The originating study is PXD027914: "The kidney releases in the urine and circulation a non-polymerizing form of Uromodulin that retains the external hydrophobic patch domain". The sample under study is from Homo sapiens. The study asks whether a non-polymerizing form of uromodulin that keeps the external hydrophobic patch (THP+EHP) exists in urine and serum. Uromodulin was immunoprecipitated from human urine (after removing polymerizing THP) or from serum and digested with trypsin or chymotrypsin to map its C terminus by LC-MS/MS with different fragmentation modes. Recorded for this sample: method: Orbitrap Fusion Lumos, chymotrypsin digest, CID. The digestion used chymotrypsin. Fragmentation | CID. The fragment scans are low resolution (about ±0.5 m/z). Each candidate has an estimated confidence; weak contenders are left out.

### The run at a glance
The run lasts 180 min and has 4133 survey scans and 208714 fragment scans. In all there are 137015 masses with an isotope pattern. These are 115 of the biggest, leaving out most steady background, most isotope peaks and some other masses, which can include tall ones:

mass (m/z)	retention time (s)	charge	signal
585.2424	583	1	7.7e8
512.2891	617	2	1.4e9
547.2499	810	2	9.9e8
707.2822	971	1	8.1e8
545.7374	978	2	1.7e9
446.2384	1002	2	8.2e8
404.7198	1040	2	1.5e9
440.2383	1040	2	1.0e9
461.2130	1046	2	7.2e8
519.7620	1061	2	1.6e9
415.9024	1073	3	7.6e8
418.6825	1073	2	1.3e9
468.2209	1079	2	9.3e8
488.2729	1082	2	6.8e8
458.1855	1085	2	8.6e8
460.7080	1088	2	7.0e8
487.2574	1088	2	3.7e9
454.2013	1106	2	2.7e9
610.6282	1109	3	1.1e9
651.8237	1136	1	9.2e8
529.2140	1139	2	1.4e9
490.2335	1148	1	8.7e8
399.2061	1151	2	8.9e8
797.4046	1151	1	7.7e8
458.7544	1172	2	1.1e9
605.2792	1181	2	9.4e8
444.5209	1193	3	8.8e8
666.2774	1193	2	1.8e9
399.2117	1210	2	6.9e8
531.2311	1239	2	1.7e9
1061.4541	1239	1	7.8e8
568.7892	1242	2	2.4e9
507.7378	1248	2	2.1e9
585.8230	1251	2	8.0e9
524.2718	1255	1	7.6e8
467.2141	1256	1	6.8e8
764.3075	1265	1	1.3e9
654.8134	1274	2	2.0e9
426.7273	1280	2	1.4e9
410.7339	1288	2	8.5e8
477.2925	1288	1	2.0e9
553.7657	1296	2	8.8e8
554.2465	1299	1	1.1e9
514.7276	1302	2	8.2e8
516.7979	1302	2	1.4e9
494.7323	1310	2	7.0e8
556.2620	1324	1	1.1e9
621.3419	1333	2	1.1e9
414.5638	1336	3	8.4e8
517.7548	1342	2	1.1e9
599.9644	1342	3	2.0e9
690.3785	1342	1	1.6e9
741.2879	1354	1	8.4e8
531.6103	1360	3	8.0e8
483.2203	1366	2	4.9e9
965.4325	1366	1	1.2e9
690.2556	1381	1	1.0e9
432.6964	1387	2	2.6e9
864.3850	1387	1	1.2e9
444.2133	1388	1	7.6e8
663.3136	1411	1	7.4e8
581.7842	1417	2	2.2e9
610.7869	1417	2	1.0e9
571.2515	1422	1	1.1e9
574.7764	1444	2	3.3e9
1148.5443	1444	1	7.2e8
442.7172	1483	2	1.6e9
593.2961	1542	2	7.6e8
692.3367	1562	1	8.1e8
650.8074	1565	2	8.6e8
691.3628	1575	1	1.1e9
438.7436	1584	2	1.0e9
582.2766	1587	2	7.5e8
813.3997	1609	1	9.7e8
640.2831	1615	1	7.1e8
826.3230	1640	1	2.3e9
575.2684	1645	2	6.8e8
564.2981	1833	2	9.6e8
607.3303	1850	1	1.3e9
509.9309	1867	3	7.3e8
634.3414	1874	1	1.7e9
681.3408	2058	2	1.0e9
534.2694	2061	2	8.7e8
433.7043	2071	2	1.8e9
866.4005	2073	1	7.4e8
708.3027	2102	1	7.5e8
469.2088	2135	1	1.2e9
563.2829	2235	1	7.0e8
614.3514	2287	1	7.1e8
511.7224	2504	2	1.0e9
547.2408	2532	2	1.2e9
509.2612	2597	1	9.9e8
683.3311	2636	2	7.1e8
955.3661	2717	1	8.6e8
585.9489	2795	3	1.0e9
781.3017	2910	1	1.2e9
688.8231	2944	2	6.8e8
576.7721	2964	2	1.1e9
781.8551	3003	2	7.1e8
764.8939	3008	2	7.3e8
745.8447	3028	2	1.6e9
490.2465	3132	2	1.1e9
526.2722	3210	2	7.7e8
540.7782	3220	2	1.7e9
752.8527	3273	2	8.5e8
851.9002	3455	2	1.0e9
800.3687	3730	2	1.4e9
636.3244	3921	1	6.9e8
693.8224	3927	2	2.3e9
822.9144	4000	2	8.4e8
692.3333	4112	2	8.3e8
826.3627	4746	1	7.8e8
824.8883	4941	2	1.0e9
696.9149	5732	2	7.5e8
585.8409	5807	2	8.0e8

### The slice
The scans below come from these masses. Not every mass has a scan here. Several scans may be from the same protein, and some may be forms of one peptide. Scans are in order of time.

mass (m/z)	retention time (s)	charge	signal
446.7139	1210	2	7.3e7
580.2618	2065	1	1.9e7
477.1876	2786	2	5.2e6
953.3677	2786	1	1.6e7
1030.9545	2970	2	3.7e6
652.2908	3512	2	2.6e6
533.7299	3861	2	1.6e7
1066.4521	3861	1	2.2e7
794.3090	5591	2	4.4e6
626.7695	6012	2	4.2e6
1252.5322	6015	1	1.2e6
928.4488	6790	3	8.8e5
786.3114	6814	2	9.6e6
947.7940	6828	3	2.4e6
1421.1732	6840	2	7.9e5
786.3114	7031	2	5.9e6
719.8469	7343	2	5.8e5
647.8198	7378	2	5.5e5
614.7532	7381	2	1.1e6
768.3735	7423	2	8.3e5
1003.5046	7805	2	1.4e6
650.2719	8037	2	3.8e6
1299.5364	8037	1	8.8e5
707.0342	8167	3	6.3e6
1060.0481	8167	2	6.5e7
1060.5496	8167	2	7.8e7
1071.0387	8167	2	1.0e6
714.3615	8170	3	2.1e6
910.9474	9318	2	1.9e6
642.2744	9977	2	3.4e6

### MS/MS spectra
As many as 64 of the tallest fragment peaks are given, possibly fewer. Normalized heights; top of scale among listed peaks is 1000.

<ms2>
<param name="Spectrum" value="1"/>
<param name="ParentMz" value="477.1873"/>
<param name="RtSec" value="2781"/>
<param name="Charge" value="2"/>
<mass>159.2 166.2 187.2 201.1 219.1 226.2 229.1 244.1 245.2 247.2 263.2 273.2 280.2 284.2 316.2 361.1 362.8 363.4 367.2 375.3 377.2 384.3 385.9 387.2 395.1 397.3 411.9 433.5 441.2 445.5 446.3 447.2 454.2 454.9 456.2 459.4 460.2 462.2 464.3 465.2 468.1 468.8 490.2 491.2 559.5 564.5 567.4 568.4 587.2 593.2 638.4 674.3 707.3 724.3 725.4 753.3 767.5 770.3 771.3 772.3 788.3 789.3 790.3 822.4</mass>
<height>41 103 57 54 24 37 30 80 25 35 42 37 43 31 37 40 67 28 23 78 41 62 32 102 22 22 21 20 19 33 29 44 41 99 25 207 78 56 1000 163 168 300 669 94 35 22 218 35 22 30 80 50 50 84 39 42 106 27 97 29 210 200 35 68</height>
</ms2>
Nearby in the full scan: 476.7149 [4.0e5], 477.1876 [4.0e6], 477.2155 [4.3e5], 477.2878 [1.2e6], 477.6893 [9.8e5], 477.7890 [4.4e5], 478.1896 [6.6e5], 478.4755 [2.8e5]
ID: DMNEPSNF (prob. 99%)
Source protein: Lysosomal alpha-glucosidase (GAA, P10253) (or a close relative)
Fragment ions: y4 at 464.3, b4 at 490.2, b7 at 788.3, parent-H2O 2+ at 468.1, y4 isotope at 465.2, y1 at 166.2, b7-NH3 at 771.3, b4 isotope at 491.2, y6 at 707.3, b6 at 674.3, y4-NH3 at 447.2, y2 at 280.2, y2-NH3 at 263.2, b3 at 361.1, b2 at 247.2, y5 at 593.2, b2-H2O at 229.1, b7-NH3 isotope at 772.3, b7-H2O at 770.3, a2 at 219.1, y3 at 367.2, b5 at 587.2

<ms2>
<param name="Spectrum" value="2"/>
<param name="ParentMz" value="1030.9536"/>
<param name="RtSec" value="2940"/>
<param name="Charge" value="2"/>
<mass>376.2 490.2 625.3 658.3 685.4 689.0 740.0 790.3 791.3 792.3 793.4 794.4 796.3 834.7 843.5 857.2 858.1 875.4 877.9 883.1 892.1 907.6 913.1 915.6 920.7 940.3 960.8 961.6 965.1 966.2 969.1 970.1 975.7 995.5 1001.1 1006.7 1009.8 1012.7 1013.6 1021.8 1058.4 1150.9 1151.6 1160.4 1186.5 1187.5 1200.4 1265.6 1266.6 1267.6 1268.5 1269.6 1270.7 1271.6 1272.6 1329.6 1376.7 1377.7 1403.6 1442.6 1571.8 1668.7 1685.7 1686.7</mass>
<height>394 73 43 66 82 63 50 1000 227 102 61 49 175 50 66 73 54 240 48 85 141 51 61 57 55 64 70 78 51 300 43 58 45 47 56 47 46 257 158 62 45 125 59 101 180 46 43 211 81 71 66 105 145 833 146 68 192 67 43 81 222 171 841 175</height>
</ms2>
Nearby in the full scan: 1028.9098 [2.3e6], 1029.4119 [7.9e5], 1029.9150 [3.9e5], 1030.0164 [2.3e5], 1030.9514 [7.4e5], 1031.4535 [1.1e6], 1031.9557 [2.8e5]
ID: IRGSEDGC[Carbamidomethyl]PNNELENPPY (prob. 99%)
Source protein: Lysosomal alpha-glucosidase (GAA, P10253)
Fragment ions: b15 at 1685.7, y3 at 376.2, b8 at 875.4, b14 at 1571.8, y10 at 1186.5, b15 isotope at 1686.7, b15-NH3 at 1668.7, b16 2+ at 892.1, b13 at 1442.6, y4 at 490.2, b6 at 658.3, y10 isotope at 1187.5, b11 at 1200.4, y12 at 1403.6

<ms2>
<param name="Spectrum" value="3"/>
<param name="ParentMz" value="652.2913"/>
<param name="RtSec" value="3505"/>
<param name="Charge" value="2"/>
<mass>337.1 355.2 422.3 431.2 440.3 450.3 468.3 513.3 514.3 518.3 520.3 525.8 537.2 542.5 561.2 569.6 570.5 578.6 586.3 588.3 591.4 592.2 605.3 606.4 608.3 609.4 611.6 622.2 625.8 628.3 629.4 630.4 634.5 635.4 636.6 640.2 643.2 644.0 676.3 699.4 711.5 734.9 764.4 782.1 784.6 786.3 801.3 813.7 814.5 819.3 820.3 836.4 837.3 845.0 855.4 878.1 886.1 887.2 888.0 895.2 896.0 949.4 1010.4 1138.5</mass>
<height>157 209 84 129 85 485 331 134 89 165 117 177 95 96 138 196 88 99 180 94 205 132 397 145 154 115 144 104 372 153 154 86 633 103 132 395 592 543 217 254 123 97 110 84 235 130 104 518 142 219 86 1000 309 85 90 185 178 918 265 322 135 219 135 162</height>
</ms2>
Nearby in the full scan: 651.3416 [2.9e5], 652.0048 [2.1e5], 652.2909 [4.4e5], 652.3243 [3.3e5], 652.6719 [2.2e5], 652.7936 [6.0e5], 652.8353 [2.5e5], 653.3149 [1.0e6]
ID: [Gln->pyro-Glu]-QAATIC[Carbamidomethyl]ASSHQF (prob. 99%)
Source protein: Lysosomal alpha-glucosidase (GAA, P10253)
Fragment ions: y7 at 836.4, parent-H2O 2+ at 643.2, b5-H2O at 450.3, y5 at 605.3, b5 at 468.3, y7 isotope at 837.3, b7 at 699.4, y7-NH3 at 819.3, y8 at 949.4, y6 at 676.3, b4 at 355.2, y9 2+ at 525.8, y4 at 518.3, b11 at 1138.5, b4-H2O at 337.1, b6 at 628.3, y5 isotope at 606.4, b10 at 1010.4, b8 at 786.3, y3 at 431.2, b9-H2O at 855.4, y7-NH3 isotope at 820.3, a5 at 440.3

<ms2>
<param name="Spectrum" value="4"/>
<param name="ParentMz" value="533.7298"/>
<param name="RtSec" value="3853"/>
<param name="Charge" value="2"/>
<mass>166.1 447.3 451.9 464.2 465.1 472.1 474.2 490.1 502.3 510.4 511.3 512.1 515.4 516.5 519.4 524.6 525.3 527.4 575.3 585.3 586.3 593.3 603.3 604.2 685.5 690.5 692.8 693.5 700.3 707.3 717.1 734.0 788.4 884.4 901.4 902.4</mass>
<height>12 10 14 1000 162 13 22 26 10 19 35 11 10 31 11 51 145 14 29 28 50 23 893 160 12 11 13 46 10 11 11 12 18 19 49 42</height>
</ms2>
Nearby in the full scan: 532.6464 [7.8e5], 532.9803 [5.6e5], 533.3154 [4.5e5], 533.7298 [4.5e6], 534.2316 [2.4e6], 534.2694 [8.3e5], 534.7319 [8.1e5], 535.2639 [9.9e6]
Against scan 1, the neutral mass is about 113.08 Da heavier. The peaks in common include that scan's y1, y4 and y5. Moved by the same mass: that scan's b3 to 474.2 (b4 here), b4 to 603.3 (b5 here), b5 to 700.3 (b6 here), b7 to 901.4 (b8 here).
ID: IDMNEPSNF (prob. 99%)
Source protein: Lysosomal alpha-glucosidase (GAA, P10253) (or a close relative)
Fragment ions: y4 at 464.2, b5 at 603.3, y4 isotope at 465.1, b5 isotope at 604.2, parent-H2O 2+ at 524.6, b5-NH3 at 586.3, b8 at 901.4, b5-H2O at 585.3, y5 at 593.3, b4 at 474.2, y1 at 166.1, b6 at 700.3

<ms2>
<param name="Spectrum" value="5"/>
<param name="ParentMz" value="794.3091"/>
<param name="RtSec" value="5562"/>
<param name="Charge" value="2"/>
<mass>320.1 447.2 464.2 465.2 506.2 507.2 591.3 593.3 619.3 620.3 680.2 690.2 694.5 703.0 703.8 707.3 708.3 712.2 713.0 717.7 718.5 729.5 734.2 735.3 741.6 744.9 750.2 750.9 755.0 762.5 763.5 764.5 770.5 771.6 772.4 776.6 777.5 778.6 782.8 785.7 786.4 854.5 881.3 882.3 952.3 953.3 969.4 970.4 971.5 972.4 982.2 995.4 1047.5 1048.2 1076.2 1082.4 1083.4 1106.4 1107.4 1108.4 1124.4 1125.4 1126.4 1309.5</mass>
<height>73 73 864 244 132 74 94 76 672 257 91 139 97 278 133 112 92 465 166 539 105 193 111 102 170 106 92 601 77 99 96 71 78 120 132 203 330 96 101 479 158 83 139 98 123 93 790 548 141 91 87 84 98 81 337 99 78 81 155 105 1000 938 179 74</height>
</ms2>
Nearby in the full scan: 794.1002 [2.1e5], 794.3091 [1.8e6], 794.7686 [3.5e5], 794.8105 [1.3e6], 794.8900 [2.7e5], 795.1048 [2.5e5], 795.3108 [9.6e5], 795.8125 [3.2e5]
Relative to scan 4, this peptide measures about 521.16 Da heavier. Shared peaks include scan 4's y4 and y5. Shifted by that mass: scan 4's b4 to 995.4 (b8 here), b5 to 1124.4 (b9 here).
ID: DGM[Oxidation]WIDM[Oxidation]NEPSNF (prob. 99%)
Source protein: Lysosomal alpha-glucosidase (GAA, P10253)
Fragment ions: b9 at 1124.4, y4 at 464.2, y8 at 969.4, b5 at 619.3, y8 isotope at 970.4, parent-H2O 2+ at 785.7, b5 isotope at 620.3, y4 isotope at 465.2, b9-NH3 at 1107.4, b7 at 881.3, b4 at 506.2, y8-NH3 at 952.3, y6 at 707.3, b6 at 734.2, b9-NH3 isotope at 1108.4, y9 at 1082.4, b7 isotope at 882.3, a5 at 591.3, y8-NH3 isotope at 953.3, b8 at 995.4, y7 at 854.5, b9-H2O at 1106.4, y9 isotope at 1083.4, y5 at 593.3, b3 at 320.1, y4-NH3 at 447.2

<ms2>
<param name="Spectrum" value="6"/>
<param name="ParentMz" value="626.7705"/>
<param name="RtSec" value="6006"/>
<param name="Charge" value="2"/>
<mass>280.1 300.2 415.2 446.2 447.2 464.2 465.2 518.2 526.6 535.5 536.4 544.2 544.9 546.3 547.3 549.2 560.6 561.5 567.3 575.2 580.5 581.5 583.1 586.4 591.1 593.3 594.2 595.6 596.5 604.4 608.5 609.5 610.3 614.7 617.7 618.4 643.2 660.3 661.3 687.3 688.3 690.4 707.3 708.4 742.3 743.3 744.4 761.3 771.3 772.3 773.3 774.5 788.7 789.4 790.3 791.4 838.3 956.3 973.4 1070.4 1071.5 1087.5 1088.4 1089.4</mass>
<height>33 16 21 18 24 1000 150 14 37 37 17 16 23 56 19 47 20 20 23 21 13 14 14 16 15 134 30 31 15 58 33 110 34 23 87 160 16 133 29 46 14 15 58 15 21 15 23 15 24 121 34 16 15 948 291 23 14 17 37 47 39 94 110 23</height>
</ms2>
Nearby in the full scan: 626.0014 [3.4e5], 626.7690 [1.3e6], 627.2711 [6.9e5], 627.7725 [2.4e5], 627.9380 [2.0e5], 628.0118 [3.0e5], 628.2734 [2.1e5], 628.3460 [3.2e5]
Against scan 4, this peptide measures about 186.08 Da heavier. Recurring here: scan 4's y4 and y5. Moved by the same mass: that scan's b4 to 660.3 (b5 here), b5 to 789.4 (b6 here), b8 to 1087.5 (b9 here).
ID: WIDMNEPSNF (prob. 99%)
Source protein: Lysosomal alpha-glucosidase (GAA, P10253) (or a close relative)
Fragment ions: y4 at 464.2, b6 at 789.4, b6 isotope at 790.3, y4 isotope at 465.2, y5 at 593.3, b5 at 660.3, b6-NH3 at 772.3, b9 at 1087.5, parent-H2O 2+ at 617.7, y6 at 707.3, b4 at 546.3, b9-NH3 at 1070.4, b9-NH3 isotope at 1071.5, b8 at 973.4, b6-NH3 isotope at 773.3, y2 at 280.1, y5 isotope at 594.2, b5 isotope at 661.3, b6-H2O at 771.3, y4-NH3 at 447.2, b3 at 415.2, y5-H2O at 575.2, b4 isotope at 547.3, y6 isotope at 708.4

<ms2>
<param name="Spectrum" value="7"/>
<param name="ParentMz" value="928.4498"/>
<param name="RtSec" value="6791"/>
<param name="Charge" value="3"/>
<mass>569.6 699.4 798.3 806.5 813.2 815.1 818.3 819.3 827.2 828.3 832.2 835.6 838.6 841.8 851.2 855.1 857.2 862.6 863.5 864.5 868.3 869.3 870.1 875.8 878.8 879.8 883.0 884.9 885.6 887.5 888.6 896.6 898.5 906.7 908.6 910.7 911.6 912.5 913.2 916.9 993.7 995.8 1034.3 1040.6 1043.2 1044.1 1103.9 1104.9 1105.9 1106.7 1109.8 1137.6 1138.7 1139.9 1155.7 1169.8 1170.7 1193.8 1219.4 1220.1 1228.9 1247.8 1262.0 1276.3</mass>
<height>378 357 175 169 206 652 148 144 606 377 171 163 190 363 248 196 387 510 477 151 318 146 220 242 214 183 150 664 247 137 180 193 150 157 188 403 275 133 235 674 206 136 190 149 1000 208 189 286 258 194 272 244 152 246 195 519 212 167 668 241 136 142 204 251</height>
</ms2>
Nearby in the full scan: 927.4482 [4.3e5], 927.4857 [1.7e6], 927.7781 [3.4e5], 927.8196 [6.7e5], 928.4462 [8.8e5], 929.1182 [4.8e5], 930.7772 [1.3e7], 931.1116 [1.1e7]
ID: IRGSEDGCPNNELENPPYVPGVVGGTL (prob. 90%)
Source protein: Lysosomal alpha-glucosidase (GAA, P10253)
Fragment ions: b19 2+ at 1043.2, b23 2+ at 1219.4, b15 2+ at 815.1, b22 2+ at 1169.8, y8 at 699.4, b25 2+ at 1276.3, y12-H2O at 1137.6, b18 2+ at 993.7, y12 at 1155.7, y9 at 798.3, y12-H2O isotope at 1138.7, y11-H2O at 1040.6, b8 at 818.3, b24 2+ at 1247.8

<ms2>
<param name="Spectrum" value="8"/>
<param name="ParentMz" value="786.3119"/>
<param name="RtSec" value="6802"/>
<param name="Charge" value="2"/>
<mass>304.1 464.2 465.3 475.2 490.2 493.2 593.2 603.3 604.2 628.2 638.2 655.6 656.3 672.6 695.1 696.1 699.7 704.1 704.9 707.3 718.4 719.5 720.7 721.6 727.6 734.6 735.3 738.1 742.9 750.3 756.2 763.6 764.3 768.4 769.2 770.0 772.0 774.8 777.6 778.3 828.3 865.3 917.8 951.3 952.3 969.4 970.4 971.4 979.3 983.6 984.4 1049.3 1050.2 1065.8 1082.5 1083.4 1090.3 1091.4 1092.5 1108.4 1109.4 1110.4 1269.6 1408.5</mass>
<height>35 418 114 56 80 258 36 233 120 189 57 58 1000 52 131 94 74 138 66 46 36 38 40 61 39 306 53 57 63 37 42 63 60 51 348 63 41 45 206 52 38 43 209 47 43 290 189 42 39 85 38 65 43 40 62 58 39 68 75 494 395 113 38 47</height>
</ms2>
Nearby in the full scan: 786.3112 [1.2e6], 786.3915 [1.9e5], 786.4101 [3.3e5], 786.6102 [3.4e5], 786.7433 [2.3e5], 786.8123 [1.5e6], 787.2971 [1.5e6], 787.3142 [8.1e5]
Relative to scan 5, the neutral mass is about 15.99 Da lighter. Recurring here: that scan's y4, y5, y6, y8 and y9. Moved by the same mass: that scan's b3 to 304.1, b4 to 490.2, b5 to 603.3, b6 to 718.4, b7 to 865.3.
ID: DGMWIDM[Oxidation]NEPSNF (prob. 99%)
Source protein: Lysosomal alpha-glucosidase (GAA, P10253)
Fragment ions: b9 at 1108.4, y4 at 464.2, b9 isotope at 1109.4, y8 at 969.4, b5 at 603.3, parent-H2O 2+ at 777.6, y8 isotope at 970.4, b5 isotope at 604.2, y4 isotope at 465.3, b4 at 490.2, b9-NH3 at 1091.4, y9 at 1082.5, y6 at 707.3, b7 at 865.3, b8 at 979.3, y5 at 593.2, b6 at 718.4, b3 at 304.1

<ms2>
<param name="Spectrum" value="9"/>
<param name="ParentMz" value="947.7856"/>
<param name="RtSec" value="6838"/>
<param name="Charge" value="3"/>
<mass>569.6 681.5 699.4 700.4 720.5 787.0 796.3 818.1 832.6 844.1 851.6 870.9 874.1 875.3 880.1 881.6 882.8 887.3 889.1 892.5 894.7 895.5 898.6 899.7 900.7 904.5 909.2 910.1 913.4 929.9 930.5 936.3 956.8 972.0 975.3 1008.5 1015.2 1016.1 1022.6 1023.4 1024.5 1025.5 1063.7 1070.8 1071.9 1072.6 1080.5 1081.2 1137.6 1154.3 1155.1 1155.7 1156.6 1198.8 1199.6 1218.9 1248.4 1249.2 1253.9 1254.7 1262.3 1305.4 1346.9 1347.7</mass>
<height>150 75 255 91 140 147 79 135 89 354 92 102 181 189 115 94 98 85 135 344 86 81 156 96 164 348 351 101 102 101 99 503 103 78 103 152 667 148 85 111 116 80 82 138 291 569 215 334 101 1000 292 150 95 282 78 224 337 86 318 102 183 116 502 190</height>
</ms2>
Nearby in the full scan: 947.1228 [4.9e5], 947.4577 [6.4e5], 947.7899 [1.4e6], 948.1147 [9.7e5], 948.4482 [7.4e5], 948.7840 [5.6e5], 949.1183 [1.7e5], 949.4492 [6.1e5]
ID: IRGSEDGC[Carbamidomethyl]PNN[Deamidated]ELENPPYVPGVVGGTL (prob. 40%); or IRGSEDGC[Carbamidomethyl]PN[Deamidated]NELENPPYVPGVVGGTL (prob. 35%); or IRGSEDGC[Carbamidomethyl]PNNELEN[Deamidated]PPYVPGVVGGTL (prob. 15%)
Source protein: Lysosomal alpha-glucosidase (GAA, P10253)
Fragment ions (first sequence): b15 2+ at 844.1, b16 2+ at 892.5, b23 2+ at 1248.4, b19 2+ at 1071.9, b22 2+ at 1198.8, y8 at 699.4, b8 at 875.3, y12 at 1155.7, b14 2+ at 787.0, b25 2+ at 1305.4, y12-H2O at 1137.6, y12 isotope at 1156.6, y8 isotope at 700.4, b18 2+ at 1022.6, y8-H2O at 681.5

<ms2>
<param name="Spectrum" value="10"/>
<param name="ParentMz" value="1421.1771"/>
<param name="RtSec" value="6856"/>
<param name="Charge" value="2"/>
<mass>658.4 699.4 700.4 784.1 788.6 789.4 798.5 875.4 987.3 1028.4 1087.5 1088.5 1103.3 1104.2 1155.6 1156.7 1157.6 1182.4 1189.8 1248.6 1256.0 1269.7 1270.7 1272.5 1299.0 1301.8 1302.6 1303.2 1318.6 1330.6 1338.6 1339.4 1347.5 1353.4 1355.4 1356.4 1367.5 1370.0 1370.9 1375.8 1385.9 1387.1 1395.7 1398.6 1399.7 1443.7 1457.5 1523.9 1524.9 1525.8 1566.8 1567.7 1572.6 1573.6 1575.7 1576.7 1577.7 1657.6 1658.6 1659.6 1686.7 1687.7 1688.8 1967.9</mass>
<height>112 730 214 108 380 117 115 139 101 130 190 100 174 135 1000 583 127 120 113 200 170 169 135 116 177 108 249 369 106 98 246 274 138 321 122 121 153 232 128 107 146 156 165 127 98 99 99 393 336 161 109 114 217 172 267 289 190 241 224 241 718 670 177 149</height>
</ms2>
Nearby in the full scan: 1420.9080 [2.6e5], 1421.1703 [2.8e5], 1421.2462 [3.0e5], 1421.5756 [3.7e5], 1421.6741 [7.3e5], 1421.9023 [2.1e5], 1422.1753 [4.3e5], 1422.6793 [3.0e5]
Against scan 7, this peptide measures about 58.01 Da heavier. Shared peaks include scan 7's y8, y9 and y12.
ID: IRGSEDGC[Carbamidomethyl]PN[Deamidated]NELENPPYVPGVVGGTL (prob. 80%); or IRGSEDGC[Carbamidomethyl]PNN[Deamidated]ELENPPYVPGVVGGTL (prob. 10%)
Source protein: Lysosomal alpha-glucosidase (GAA, P10253)
Fragment ions (first sequence): y12 at 1155.6, y8 at 699.4, b15 at 1686.7, b15 isotope at 1687.7, y12 isotope at 1156.7, a12 at 1302.6, b14 at 1572.6, y8 isotope at 700.4, b10 at 1087.5, b14 isotope at 1573.6, y13 at 1269.7, b8 at 875.4, y13 isotope at 1270.7, y14 at 1398.6, y9 at 798.5, b6 at 658.4, b10 isotope at 1088.5, b13 at 1443.7, y14 isotope at 1399.7, b12 at 1330.6

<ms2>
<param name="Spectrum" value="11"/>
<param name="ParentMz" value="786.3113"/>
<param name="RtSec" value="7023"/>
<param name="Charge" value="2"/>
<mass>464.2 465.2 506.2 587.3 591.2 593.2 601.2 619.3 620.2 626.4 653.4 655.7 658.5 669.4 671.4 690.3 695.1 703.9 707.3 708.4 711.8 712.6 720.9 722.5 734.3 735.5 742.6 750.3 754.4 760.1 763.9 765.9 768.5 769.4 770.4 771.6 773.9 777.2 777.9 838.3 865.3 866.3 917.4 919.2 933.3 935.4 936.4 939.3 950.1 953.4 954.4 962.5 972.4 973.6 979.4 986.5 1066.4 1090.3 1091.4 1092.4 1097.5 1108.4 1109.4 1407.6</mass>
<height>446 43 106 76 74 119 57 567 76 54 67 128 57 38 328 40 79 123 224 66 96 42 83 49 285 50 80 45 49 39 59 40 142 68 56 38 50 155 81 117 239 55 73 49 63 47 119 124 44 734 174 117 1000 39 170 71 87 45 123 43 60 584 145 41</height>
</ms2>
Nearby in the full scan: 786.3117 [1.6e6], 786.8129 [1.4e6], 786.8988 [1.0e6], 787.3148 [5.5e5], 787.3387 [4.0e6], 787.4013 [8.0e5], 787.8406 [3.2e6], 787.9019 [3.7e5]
Same precursor as scan 8, but 4 min later. A modification may sit on another residue here, which would move the fragments between the two sites. Shared peaks include that scan's b7, b8, b9, y4, y5 and y6.
ID: DGM[Oxidation]WIDMNEPSNF (prob. 99%)
Source protein: Lysosomal alpha-glucosidase (GAA, P10253)
Fragment ions: y8 at 953.4, b9 at 1108.4, b5 at 619.3, y4 at 464.2, b6 at 734.3, b7 at 865.3, y6 at 707.3, y8 isotope at 954.4, b8 at 979.4, parent-H2O 2+ at 777.2, b9 isotope at 1109.4, b9-NH3 at 1091.4, y8-NH3 at 936.4, y5 at 593.2, y7 at 838.3, b4 at 506.2, y9 at 1066.4, b5 isotope at 620.2, a5 at 591.2, y6 isotope at 708.4, b5-H2O at 601.2, b7 isotope at 866.3, y8-H2O at 935.4, b9-H2O at 1090.3, y4 isotope at 465.2, b9-NH3 isotope at 1092.4, y6-NH3 at 690.3

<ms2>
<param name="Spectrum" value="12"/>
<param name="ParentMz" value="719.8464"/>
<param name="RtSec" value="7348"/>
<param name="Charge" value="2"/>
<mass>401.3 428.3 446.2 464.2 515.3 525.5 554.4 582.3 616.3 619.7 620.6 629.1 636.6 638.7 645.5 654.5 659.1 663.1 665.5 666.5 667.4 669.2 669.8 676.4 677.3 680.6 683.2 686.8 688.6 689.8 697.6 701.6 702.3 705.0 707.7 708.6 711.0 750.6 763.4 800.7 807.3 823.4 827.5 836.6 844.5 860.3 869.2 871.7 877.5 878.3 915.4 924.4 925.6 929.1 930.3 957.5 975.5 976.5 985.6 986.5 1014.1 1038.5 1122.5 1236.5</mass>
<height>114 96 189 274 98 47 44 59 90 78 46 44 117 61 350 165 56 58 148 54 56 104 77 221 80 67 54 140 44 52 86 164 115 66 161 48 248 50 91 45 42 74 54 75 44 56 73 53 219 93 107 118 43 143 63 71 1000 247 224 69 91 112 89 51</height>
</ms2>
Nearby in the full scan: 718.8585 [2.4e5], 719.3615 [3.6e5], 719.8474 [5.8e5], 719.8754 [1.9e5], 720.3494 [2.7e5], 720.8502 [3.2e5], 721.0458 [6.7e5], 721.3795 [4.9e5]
ID: GSTAFPDFTNPTAL (prob. 99%)
Source protein: Lysosomal alpha-glucosidase (GAA, P10253)
Fragment ions: y9 at 975.5, b5 at 464.2, parent-H2O 2+ at 711.0, y9 isotope at 976.5, b7 at 676.4, b5-H2O at 446.2, b9 at 924.4, y4 at 401.3, b10 at 1038.5, y5 at 515.3, y7 at 763.4, y6 at 616.3, y10 at 1122.5, b7 isotope at 677.3, b8 at 823.4, y9-H2O at 957.5, b12 at 1236.5, b9 isotope at 925.6

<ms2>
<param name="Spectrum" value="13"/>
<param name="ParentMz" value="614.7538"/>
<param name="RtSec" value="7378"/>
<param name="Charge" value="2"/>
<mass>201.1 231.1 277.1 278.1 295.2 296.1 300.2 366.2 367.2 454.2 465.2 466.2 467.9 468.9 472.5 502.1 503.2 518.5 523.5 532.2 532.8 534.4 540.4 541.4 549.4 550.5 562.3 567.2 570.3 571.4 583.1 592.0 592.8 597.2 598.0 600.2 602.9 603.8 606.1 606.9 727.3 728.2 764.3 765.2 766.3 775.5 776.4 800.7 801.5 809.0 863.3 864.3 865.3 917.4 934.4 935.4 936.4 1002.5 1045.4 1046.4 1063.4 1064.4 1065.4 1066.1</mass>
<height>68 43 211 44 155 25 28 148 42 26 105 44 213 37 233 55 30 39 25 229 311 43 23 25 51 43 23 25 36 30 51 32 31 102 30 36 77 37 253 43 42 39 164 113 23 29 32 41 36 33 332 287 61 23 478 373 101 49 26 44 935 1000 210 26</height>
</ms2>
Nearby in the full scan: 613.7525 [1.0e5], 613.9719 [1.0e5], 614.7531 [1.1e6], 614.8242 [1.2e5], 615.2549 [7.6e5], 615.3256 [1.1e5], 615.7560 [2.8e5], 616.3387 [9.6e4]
ID: WWEDM[Oxidation]VAEF (prob. 99%)
Source protein: Lysosomal alpha-glucosidase (GAA, P10253)
Fragment ions: b8 at 1063.4, b7 at 934.4, b6 at 863.3, parent-H2O 2+ at 606.1, y2-H2O at 277.1, b5 at 764.3, y2 at 295.2, y3 at 366.2, y4 at 465.2, y4 isotope at 466.2, y3 isotope at 367.2, y6 at 727.3, b8-H2O at 1045.4

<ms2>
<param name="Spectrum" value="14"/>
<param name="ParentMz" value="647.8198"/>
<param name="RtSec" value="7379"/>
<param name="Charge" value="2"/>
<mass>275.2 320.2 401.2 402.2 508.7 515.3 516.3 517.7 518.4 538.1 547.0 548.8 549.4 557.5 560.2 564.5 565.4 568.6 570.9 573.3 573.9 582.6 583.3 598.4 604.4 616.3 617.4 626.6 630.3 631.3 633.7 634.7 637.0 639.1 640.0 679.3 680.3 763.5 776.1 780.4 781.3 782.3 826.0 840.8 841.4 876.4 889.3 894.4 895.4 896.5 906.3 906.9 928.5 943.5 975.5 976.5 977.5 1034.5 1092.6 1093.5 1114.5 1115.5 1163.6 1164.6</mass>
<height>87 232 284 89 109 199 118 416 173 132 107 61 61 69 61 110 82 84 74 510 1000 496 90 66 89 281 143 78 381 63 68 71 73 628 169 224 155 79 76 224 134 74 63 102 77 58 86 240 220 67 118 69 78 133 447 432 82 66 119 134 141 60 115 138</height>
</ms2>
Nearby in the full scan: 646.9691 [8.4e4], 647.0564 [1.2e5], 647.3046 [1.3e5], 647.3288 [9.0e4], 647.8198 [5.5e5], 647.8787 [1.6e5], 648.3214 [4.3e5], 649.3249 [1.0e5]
Compared with scan 12, the neutral mass is about 144.05 Da lighter. The peaks in common include scan 12's y4, y5, y6, y7 and y9. Moved by the same mass: scan 12's b5 to 320.2 (b3 here), b8 to 679.3 (b6 here), b9 to 780.4 (b7 here), b10 to 894.4 (b8 here), b12 to 1092.6 (b10 here).
ID: TAFPDFTNPTAL (prob. 99%)
Source protein: Lysosomal alpha-glucosidase (GAA, P10253)
Fragment ions: parent-H2O 2+ at 639.1, y9 at 975.5, y4 at 401.2, y6 at 616.3, b8 at 894.4, b3 at 320.2, b6 at 679.3, b7 at 780.4, y5 at 515.3, y6 isotope at 617.4, b7 isotope at 781.3, b10 at 1092.6, b11 at 1163.6, y4 isotope at 402.2, y7 at 763.5, y6-H2O at 598.4, b8-H2O at 876.4

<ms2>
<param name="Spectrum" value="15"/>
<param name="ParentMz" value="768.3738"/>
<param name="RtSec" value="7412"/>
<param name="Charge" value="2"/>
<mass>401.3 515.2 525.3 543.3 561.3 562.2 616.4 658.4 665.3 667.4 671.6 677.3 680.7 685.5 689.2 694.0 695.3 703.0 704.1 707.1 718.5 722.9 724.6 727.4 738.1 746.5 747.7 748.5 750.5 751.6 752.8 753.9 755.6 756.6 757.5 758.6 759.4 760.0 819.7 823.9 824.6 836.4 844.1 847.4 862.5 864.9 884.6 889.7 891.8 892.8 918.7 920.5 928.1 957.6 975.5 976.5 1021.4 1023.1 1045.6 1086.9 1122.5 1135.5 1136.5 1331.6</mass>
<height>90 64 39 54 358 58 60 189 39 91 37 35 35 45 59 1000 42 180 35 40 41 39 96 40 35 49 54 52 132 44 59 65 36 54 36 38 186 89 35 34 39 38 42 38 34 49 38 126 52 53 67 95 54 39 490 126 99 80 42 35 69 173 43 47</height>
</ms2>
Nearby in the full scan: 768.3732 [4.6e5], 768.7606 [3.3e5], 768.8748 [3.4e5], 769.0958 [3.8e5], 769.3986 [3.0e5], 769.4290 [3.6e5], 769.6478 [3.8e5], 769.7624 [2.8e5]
Relative to scan 12, the neutral mass is about 97.05 Da heavier. The peaks in common include that scan's y4, y5, y6, y9 and y10. Moved by the same mass: scan 12's b5 to 561.3 (b6 here), b8 to 920.5 (b9 here), b9 to 1021.4 (b10 here), b10 to 1135.5 (b11 here).
ID: PGSTAFPDFTNPTAL (prob. 90%)
Source protein: Lysosomal alpha-glucosidase (GAA, P10253)
Fragment ions: y9 at 975.5, b6 at 561.3, b7 at 658.4, parent-H2O 2+ at 759.4, b11 at 1135.5, y9 isotope at 976.5, b10 at 1021.4, b9 at 920.5, y4 at 401.3, y10 at 1122.5, y5 at 515.2, y6 at 616.4, b6 isotope at 562.2, b6-H2O at 543.3, b11 isotope at 1136.5

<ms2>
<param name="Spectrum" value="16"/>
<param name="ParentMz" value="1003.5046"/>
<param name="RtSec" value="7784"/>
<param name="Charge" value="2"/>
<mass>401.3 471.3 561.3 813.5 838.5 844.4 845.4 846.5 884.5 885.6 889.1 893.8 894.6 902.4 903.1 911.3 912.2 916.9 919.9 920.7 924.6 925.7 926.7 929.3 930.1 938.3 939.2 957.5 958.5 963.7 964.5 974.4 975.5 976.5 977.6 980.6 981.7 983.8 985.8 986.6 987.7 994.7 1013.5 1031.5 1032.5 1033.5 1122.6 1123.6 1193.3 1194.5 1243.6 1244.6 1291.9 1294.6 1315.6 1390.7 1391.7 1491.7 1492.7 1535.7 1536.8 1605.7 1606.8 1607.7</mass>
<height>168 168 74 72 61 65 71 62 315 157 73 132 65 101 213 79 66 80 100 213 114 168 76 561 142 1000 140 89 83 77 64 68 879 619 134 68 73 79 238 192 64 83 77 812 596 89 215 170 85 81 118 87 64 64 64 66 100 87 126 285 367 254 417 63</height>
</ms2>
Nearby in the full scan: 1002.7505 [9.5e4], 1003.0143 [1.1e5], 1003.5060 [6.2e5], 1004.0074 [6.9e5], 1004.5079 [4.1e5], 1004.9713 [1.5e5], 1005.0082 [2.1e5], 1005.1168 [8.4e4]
Relative to scan 15, the neutral mass is about 470.26 Da heavier. Shared peaks include that scan's y4, y9 and y10. Shifted by that mass: scan 15's b6 to 1031.5 (b10 here), b9 to 1390.7 (b13 here), b10 to 1491.7 (b14 here), b11 to 1605.7 (b15 here).
ID: GKVWPGSTAFPDFTNPTAL (prob. 99%)
Source protein: Lysosomal alpha-glucosidase (GAA, P10253)
Fragment ions: b18 2+ at 938.3, y9 at 975.5, b10 at 1031.5, y9 isotope at 976.5, b10 isotope at 1032.5, b9 at 884.5, y15 at 1535.7, b15 at 1605.7, y10 at 1122.6, y10 isotope at 1123.6, b4 at 471.3, y4 at 401.3, b9 isotope at 885.6, b12 at 1243.6, b17 2+ at 902.4, y9-H2O at 957.5, b12 isotope at 1244.6, b14 at 1491.7, parent-H2O 2+ at 994.7, b10-H2O at 1013.5, b8 at 813.5, b13 at 1390.7, y12 at 1294.6

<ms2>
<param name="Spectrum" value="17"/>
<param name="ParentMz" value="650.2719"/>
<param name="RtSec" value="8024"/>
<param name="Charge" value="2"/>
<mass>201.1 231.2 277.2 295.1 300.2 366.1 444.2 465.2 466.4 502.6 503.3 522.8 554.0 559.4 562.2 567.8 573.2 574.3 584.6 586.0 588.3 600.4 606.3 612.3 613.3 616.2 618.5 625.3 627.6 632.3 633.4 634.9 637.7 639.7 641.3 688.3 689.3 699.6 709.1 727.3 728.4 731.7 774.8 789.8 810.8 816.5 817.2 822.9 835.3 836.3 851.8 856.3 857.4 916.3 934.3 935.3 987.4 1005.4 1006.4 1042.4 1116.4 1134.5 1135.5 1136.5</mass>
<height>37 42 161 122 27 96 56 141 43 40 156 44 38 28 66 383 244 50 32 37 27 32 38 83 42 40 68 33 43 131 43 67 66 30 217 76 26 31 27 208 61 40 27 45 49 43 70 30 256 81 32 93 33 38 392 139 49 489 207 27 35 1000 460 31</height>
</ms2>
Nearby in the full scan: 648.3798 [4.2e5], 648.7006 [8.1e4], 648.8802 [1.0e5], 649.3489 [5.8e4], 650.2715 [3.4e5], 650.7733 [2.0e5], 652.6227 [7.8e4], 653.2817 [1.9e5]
Relative to scan 13, this peptide measures about 71.04 Da heavier. Recurring here: scan 13's y2, y3, y4 and y6. Shifted by that mass: scan 13's b5 to 835.3 (b6 here), b6 to 934.3 (b7 here), b7 to 1005.4 (b8 here), b8 to 1134.5 (b9 here).
ID: AWWEDM[Oxidation]VAEF (prob. 99%)
Source protein: Lysosomal alpha-glucosidase (GAA, P10253)
Fragment ions: b9 at 1134.5, b8 at 1005.4, b9 isotope at 1135.5, b7 at 934.3, b6 at 835.3, b4 at 573.2, parent-H2O 2+ at 641.3, y6 at 727.3, b8 isotope at 1006.4, y2-H2O at 277.2, y4 at 465.2, b7 isotope at 935.3, y2 at 295.1, y3 at 366.1, y7 at 856.3, y5 at 612.3, b6 isotope at 836.3, b5 at 688.3, y6 isotope at 728.4, b3 at 444.2, b4 isotope at 574.3, b8-H2O at 987.4, y4 isotope at 466.4, y5 isotope at 613.3, b9-H2O at 1116.4, y7 isotope at 857.4, y8 at 1042.4, b5 isotope at 689.3

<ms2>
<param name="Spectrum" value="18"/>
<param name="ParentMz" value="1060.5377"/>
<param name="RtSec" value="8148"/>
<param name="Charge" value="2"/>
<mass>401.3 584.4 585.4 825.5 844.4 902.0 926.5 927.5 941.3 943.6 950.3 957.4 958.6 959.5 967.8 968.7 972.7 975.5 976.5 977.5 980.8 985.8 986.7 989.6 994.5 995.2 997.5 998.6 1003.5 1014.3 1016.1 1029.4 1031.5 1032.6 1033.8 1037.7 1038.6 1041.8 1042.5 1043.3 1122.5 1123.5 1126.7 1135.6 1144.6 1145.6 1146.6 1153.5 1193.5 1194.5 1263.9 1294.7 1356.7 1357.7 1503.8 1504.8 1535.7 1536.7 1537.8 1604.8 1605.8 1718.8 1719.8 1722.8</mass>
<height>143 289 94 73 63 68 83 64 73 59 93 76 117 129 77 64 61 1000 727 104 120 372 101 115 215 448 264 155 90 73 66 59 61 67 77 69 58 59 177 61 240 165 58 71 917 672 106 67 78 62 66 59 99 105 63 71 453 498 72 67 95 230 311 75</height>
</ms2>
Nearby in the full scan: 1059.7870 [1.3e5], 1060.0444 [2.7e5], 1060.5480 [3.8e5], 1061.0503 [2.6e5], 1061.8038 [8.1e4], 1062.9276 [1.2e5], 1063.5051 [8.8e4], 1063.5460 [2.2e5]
ID: IGKVWPGSTAFPDFTN[Deamidated]PTAL (prob. 85%)
Source protein: Lysosomal alpha-glucosidase (GAA, P10253)
Fragment ions: y18 2+ at 975.5, b11 at 1144.6, y9 at 976.5, b11 isotope at 1145.6, y15 at 1536.7, b19 2+ or y19-H2O 2+ at 995.2, b16 at 1719.8, b5 at 584.4, b10 at 997.5, y10 at 1123.5, b10 isotope at 998.6, y4 at 401.3, y9-NH3 or b18 2+ at 959.5, b13 isotope at 1357.7, y9 isotope at 977.5, b13 at 1356.7, b5 isotope at 585.4, b9 at 926.5, y16 at 1722.8, b8 at 825.5, y15 isotope at 1537.8, b14 isotope at 1504.8, b15 at 1604.8, b14 at 1503.8, b11-H2O at 1126.7

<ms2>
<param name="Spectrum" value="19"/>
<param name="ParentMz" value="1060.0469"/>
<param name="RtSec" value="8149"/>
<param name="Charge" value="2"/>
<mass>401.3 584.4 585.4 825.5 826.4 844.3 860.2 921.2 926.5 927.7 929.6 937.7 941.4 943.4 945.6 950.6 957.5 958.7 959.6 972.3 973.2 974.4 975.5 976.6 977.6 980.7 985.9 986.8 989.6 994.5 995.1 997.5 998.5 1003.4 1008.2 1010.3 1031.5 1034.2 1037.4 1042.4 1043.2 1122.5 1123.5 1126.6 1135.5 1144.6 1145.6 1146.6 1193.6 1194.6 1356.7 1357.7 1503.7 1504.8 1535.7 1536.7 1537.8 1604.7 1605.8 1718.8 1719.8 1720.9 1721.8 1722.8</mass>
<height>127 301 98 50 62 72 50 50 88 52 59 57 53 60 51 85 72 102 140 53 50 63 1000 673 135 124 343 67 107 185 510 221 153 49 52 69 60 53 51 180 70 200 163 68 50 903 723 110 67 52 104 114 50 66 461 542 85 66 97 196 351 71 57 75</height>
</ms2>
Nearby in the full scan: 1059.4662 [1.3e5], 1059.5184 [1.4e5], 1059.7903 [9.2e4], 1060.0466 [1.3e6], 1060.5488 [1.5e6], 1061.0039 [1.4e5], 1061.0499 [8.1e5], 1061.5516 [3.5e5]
Compared with scan 18, the neutral mass is about 0.98 Da lighter. Shared peaks include that scan's b8, b9, b10, b11, b13, b14, b15 and y4.
ID: IGKVWPGSTAFPDFTNPTAL (prob. 99%)
Source protein: Lysosomal alpha-glucosidase (GAA, P10253)
Fragment ions: y9 at 975.5, b11 at 1144.6, b11 isotope at 1145.6, y9 isotope at 976.6, y15 isotope at 1536.7, y15 at 1535.7, b5 at 584.4, b10 at 997.5, y10 at 1122.5, b16 at 1718.8, b19 2+ or y19-H2O 2+ at 994.5, y10 isotope at 1123.5, b10 isotope at 998.5, y4 at 401.3, b13 at 1356.7, b5 isotope at 585.4, b9 at 926.5, y9-H2O at 957.5, b11-H2O at 1126.6, y11 at 1193.6, b15 at 1604.7, y11 isotope at 1194.6, b9 isotope at 927.7, b8 at 825.5, b14 at 1503.7

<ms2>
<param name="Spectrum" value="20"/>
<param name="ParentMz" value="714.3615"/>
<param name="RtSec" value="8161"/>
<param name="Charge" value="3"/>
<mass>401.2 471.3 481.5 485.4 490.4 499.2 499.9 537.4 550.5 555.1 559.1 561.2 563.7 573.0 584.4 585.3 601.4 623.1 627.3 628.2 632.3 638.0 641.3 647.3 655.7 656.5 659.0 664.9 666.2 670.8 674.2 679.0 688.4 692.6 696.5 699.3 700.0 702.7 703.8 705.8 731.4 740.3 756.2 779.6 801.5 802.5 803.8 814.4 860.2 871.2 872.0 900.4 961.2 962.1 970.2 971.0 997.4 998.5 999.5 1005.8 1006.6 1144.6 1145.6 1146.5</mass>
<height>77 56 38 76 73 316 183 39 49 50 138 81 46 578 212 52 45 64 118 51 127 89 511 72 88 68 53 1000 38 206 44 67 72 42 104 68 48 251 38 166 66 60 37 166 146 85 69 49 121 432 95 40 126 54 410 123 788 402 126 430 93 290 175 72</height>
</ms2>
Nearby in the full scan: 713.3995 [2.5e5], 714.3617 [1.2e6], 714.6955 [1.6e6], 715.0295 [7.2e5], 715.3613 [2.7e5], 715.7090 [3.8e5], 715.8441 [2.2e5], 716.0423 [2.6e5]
ID: not identified

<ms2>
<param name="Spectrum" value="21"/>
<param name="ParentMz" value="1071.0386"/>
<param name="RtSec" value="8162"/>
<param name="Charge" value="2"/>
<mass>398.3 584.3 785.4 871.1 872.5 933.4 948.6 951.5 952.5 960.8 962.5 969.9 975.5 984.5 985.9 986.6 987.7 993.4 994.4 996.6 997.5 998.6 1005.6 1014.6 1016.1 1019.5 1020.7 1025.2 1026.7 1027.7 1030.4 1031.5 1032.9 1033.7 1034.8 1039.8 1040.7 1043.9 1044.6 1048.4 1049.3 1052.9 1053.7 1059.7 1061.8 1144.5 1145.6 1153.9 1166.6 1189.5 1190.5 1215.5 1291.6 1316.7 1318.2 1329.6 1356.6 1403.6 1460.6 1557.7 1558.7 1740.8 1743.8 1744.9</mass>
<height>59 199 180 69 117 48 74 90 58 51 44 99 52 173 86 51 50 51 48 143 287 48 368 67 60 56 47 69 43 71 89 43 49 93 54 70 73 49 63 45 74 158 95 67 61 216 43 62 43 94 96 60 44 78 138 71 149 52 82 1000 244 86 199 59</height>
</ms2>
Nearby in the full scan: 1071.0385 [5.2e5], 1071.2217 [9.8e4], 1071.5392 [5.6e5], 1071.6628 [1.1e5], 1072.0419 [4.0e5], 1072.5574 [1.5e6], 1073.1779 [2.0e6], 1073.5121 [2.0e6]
ID: none found

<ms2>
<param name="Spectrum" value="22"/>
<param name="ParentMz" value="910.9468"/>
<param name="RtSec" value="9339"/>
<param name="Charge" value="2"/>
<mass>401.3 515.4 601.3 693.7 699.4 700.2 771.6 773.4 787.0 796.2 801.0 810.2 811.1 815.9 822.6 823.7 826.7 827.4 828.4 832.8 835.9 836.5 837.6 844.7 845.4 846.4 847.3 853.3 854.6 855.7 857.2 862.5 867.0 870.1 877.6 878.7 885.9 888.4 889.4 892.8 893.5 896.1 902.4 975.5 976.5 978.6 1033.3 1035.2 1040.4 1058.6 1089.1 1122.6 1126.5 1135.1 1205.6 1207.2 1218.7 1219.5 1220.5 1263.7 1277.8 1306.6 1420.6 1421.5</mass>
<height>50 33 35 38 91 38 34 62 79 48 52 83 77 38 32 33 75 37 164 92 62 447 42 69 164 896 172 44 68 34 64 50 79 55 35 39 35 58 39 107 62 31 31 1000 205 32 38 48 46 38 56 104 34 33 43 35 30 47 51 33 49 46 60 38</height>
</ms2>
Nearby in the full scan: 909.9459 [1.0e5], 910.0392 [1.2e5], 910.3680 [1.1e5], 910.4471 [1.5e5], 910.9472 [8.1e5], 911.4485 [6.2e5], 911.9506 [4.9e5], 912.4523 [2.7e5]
Relative to scan 16, the neutral mass is about 185.12 Da lighter. Recurring here: scan 16's y4, y9 and y10. Moved by the same mass: scan 16's b9 to 699.4 (b7 here), b10 to 846.4 (b8 here), b12 to 1058.6 (b10 here), b13 to 1205.6 (b11 here), b14 to 1306.6 (b12 here).
ID: VWPGSTAFPDFTNPTAL (prob. 90%)
Source protein: Lysosomal alpha-glucosidase (GAA, P10253)
Fragment ions: y9 at 975.5, b8 at 846.4, y9 isotope at 976.5, b8 isotope at 847.3, b8-H2O at 828.4, y10 at 1122.6, b7 at 699.4, y4 at 401.3, b12 at 1306.6, b11 at 1205.6, b10 at 1058.6, y5 at 515.4

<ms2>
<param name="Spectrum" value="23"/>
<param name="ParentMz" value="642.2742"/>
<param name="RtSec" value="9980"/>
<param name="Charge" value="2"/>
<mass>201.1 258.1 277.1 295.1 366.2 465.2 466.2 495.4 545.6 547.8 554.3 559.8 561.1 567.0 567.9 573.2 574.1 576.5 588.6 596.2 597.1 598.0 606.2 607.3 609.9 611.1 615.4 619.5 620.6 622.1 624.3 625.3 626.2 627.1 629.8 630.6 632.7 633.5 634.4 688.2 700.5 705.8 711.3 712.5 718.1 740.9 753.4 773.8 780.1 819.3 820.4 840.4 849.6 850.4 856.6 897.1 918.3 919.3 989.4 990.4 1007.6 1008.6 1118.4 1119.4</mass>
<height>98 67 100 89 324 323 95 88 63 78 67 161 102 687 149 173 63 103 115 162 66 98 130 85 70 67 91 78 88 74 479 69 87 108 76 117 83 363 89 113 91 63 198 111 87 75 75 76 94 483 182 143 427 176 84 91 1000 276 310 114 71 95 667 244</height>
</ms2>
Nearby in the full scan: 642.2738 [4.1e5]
Compared with scan 17, the neutral mass is about 16.00 Da lighter. Shared peaks include scan 17's b4, b5, y2, y3 and y4. Moved by the same mass: that scan's b6 to 819.3, b7 to 918.3, b8 to 989.4, b9 to 1118.4, y5 to 596.2.
ID: AWWEDMVAEF (prob. 99%)
Source protein: Lysosomal alpha-glucosidase (GAA, P10253)
Fragment ions: b7 at 918.3, b9 at 1118.4, b6 at 819.3, parent-H2O 2+ at 633.5, y3 at 366.2, y4 at 465.2, b8 at 989.4, b7 isotope at 919.3, b9 isotope at 1119.4, y6 at 711.3, b6 isotope at 820.4, b4 at 573.2, y5 at 596.2, y7 at 840.4, b8 isotope at 990.4, b5 at 688.2, y6 isotope at 712.5, y2-H2O at 277.1, y4 isotope at 466.2, y2 at 295.1, b2 at 258.1, y5 isotope at 597.1, b4 isotope at 574.1

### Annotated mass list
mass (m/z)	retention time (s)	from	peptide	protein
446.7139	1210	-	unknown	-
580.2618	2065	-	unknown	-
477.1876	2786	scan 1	DMNEPSNF	GAA (or a close relative)
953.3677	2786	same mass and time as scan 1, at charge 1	DMNEPSNF	GAA (or a close relative)
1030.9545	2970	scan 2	IRGSEDGC[Carbamidomethyl]PNNELENPPY	GAA
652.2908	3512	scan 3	[Gln->pyro-Glu]-QAATIC[Carbamidomethyl]ASSHQF	GAA
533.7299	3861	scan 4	IDMNEPSNF	GAA (or a close relative)
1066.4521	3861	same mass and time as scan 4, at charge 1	IDMNEPSNF	GAA (or a close relative)
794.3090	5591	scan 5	DGM[Oxidation]WIDM[Oxidation]NEPSNF	GAA
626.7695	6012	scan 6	WIDMNEPSNF	GAA (or a close relative)
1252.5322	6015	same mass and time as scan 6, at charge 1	WIDMNEPSNF	GAA (or a close relative)
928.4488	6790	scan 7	IRGSEDGCPNNELENPPYVPGVVGGTL	GAA
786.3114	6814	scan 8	DGMWIDM[Oxidation]NEPSNF	GAA
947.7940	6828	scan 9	IRGSEDGC[Carbamidomethyl]PNN[Deamidated]ELENPPYVPGVVGGTL (site uncertain)	GAA
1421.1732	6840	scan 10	IRGSEDGC[Carbamidomethyl]PN[Deamidated]NELENPPYVPGVVGGTL (site uncertain)	GAA
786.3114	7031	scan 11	DGM[Oxidation]WIDMNEPSNF	GAA
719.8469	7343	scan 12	GSTAFPDFTNPTAL	GAA
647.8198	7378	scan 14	TAFPDFTNPTAL	GAA
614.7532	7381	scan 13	WWEDM[Oxidation]VAEF	GAA
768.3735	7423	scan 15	PGSTAFPDFTNPTAL	GAA
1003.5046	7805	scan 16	GKVWPGSTAFPDFTNPTAL	GAA
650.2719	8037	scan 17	AWWEDM[Oxidation]VAEF	GAA
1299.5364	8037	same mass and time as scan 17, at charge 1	AWWEDM[Oxidation]VAEF	GAA
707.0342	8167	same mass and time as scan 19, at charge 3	IGKVWPGSTAFPDFTNPTAL	GAA
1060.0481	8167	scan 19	IGKVWPGSTAFPDFTNPTAL	GAA
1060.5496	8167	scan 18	IGKVWPGSTAFPDFTN[Deamidated]PTAL	GAA
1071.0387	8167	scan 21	unknown	-
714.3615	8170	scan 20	unknown	-
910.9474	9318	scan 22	VWPGSTAFPDFTNPTAL	GAA
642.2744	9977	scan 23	AWWEDMVAEF	GAA

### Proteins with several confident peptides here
- Scans 1, 2, 3, 4, 5, 6, 7, 8, 9, 10, 11, 12, 13, 14, 15, 16, 17, 18, 19, 22 and 23: 15 peptides of Lysosomal alpha-glucosidase (GAA, P10253). These scans cover residues 477-506 and 513-564 of its 952 residues. 3 of the peptides could also come from a close relative.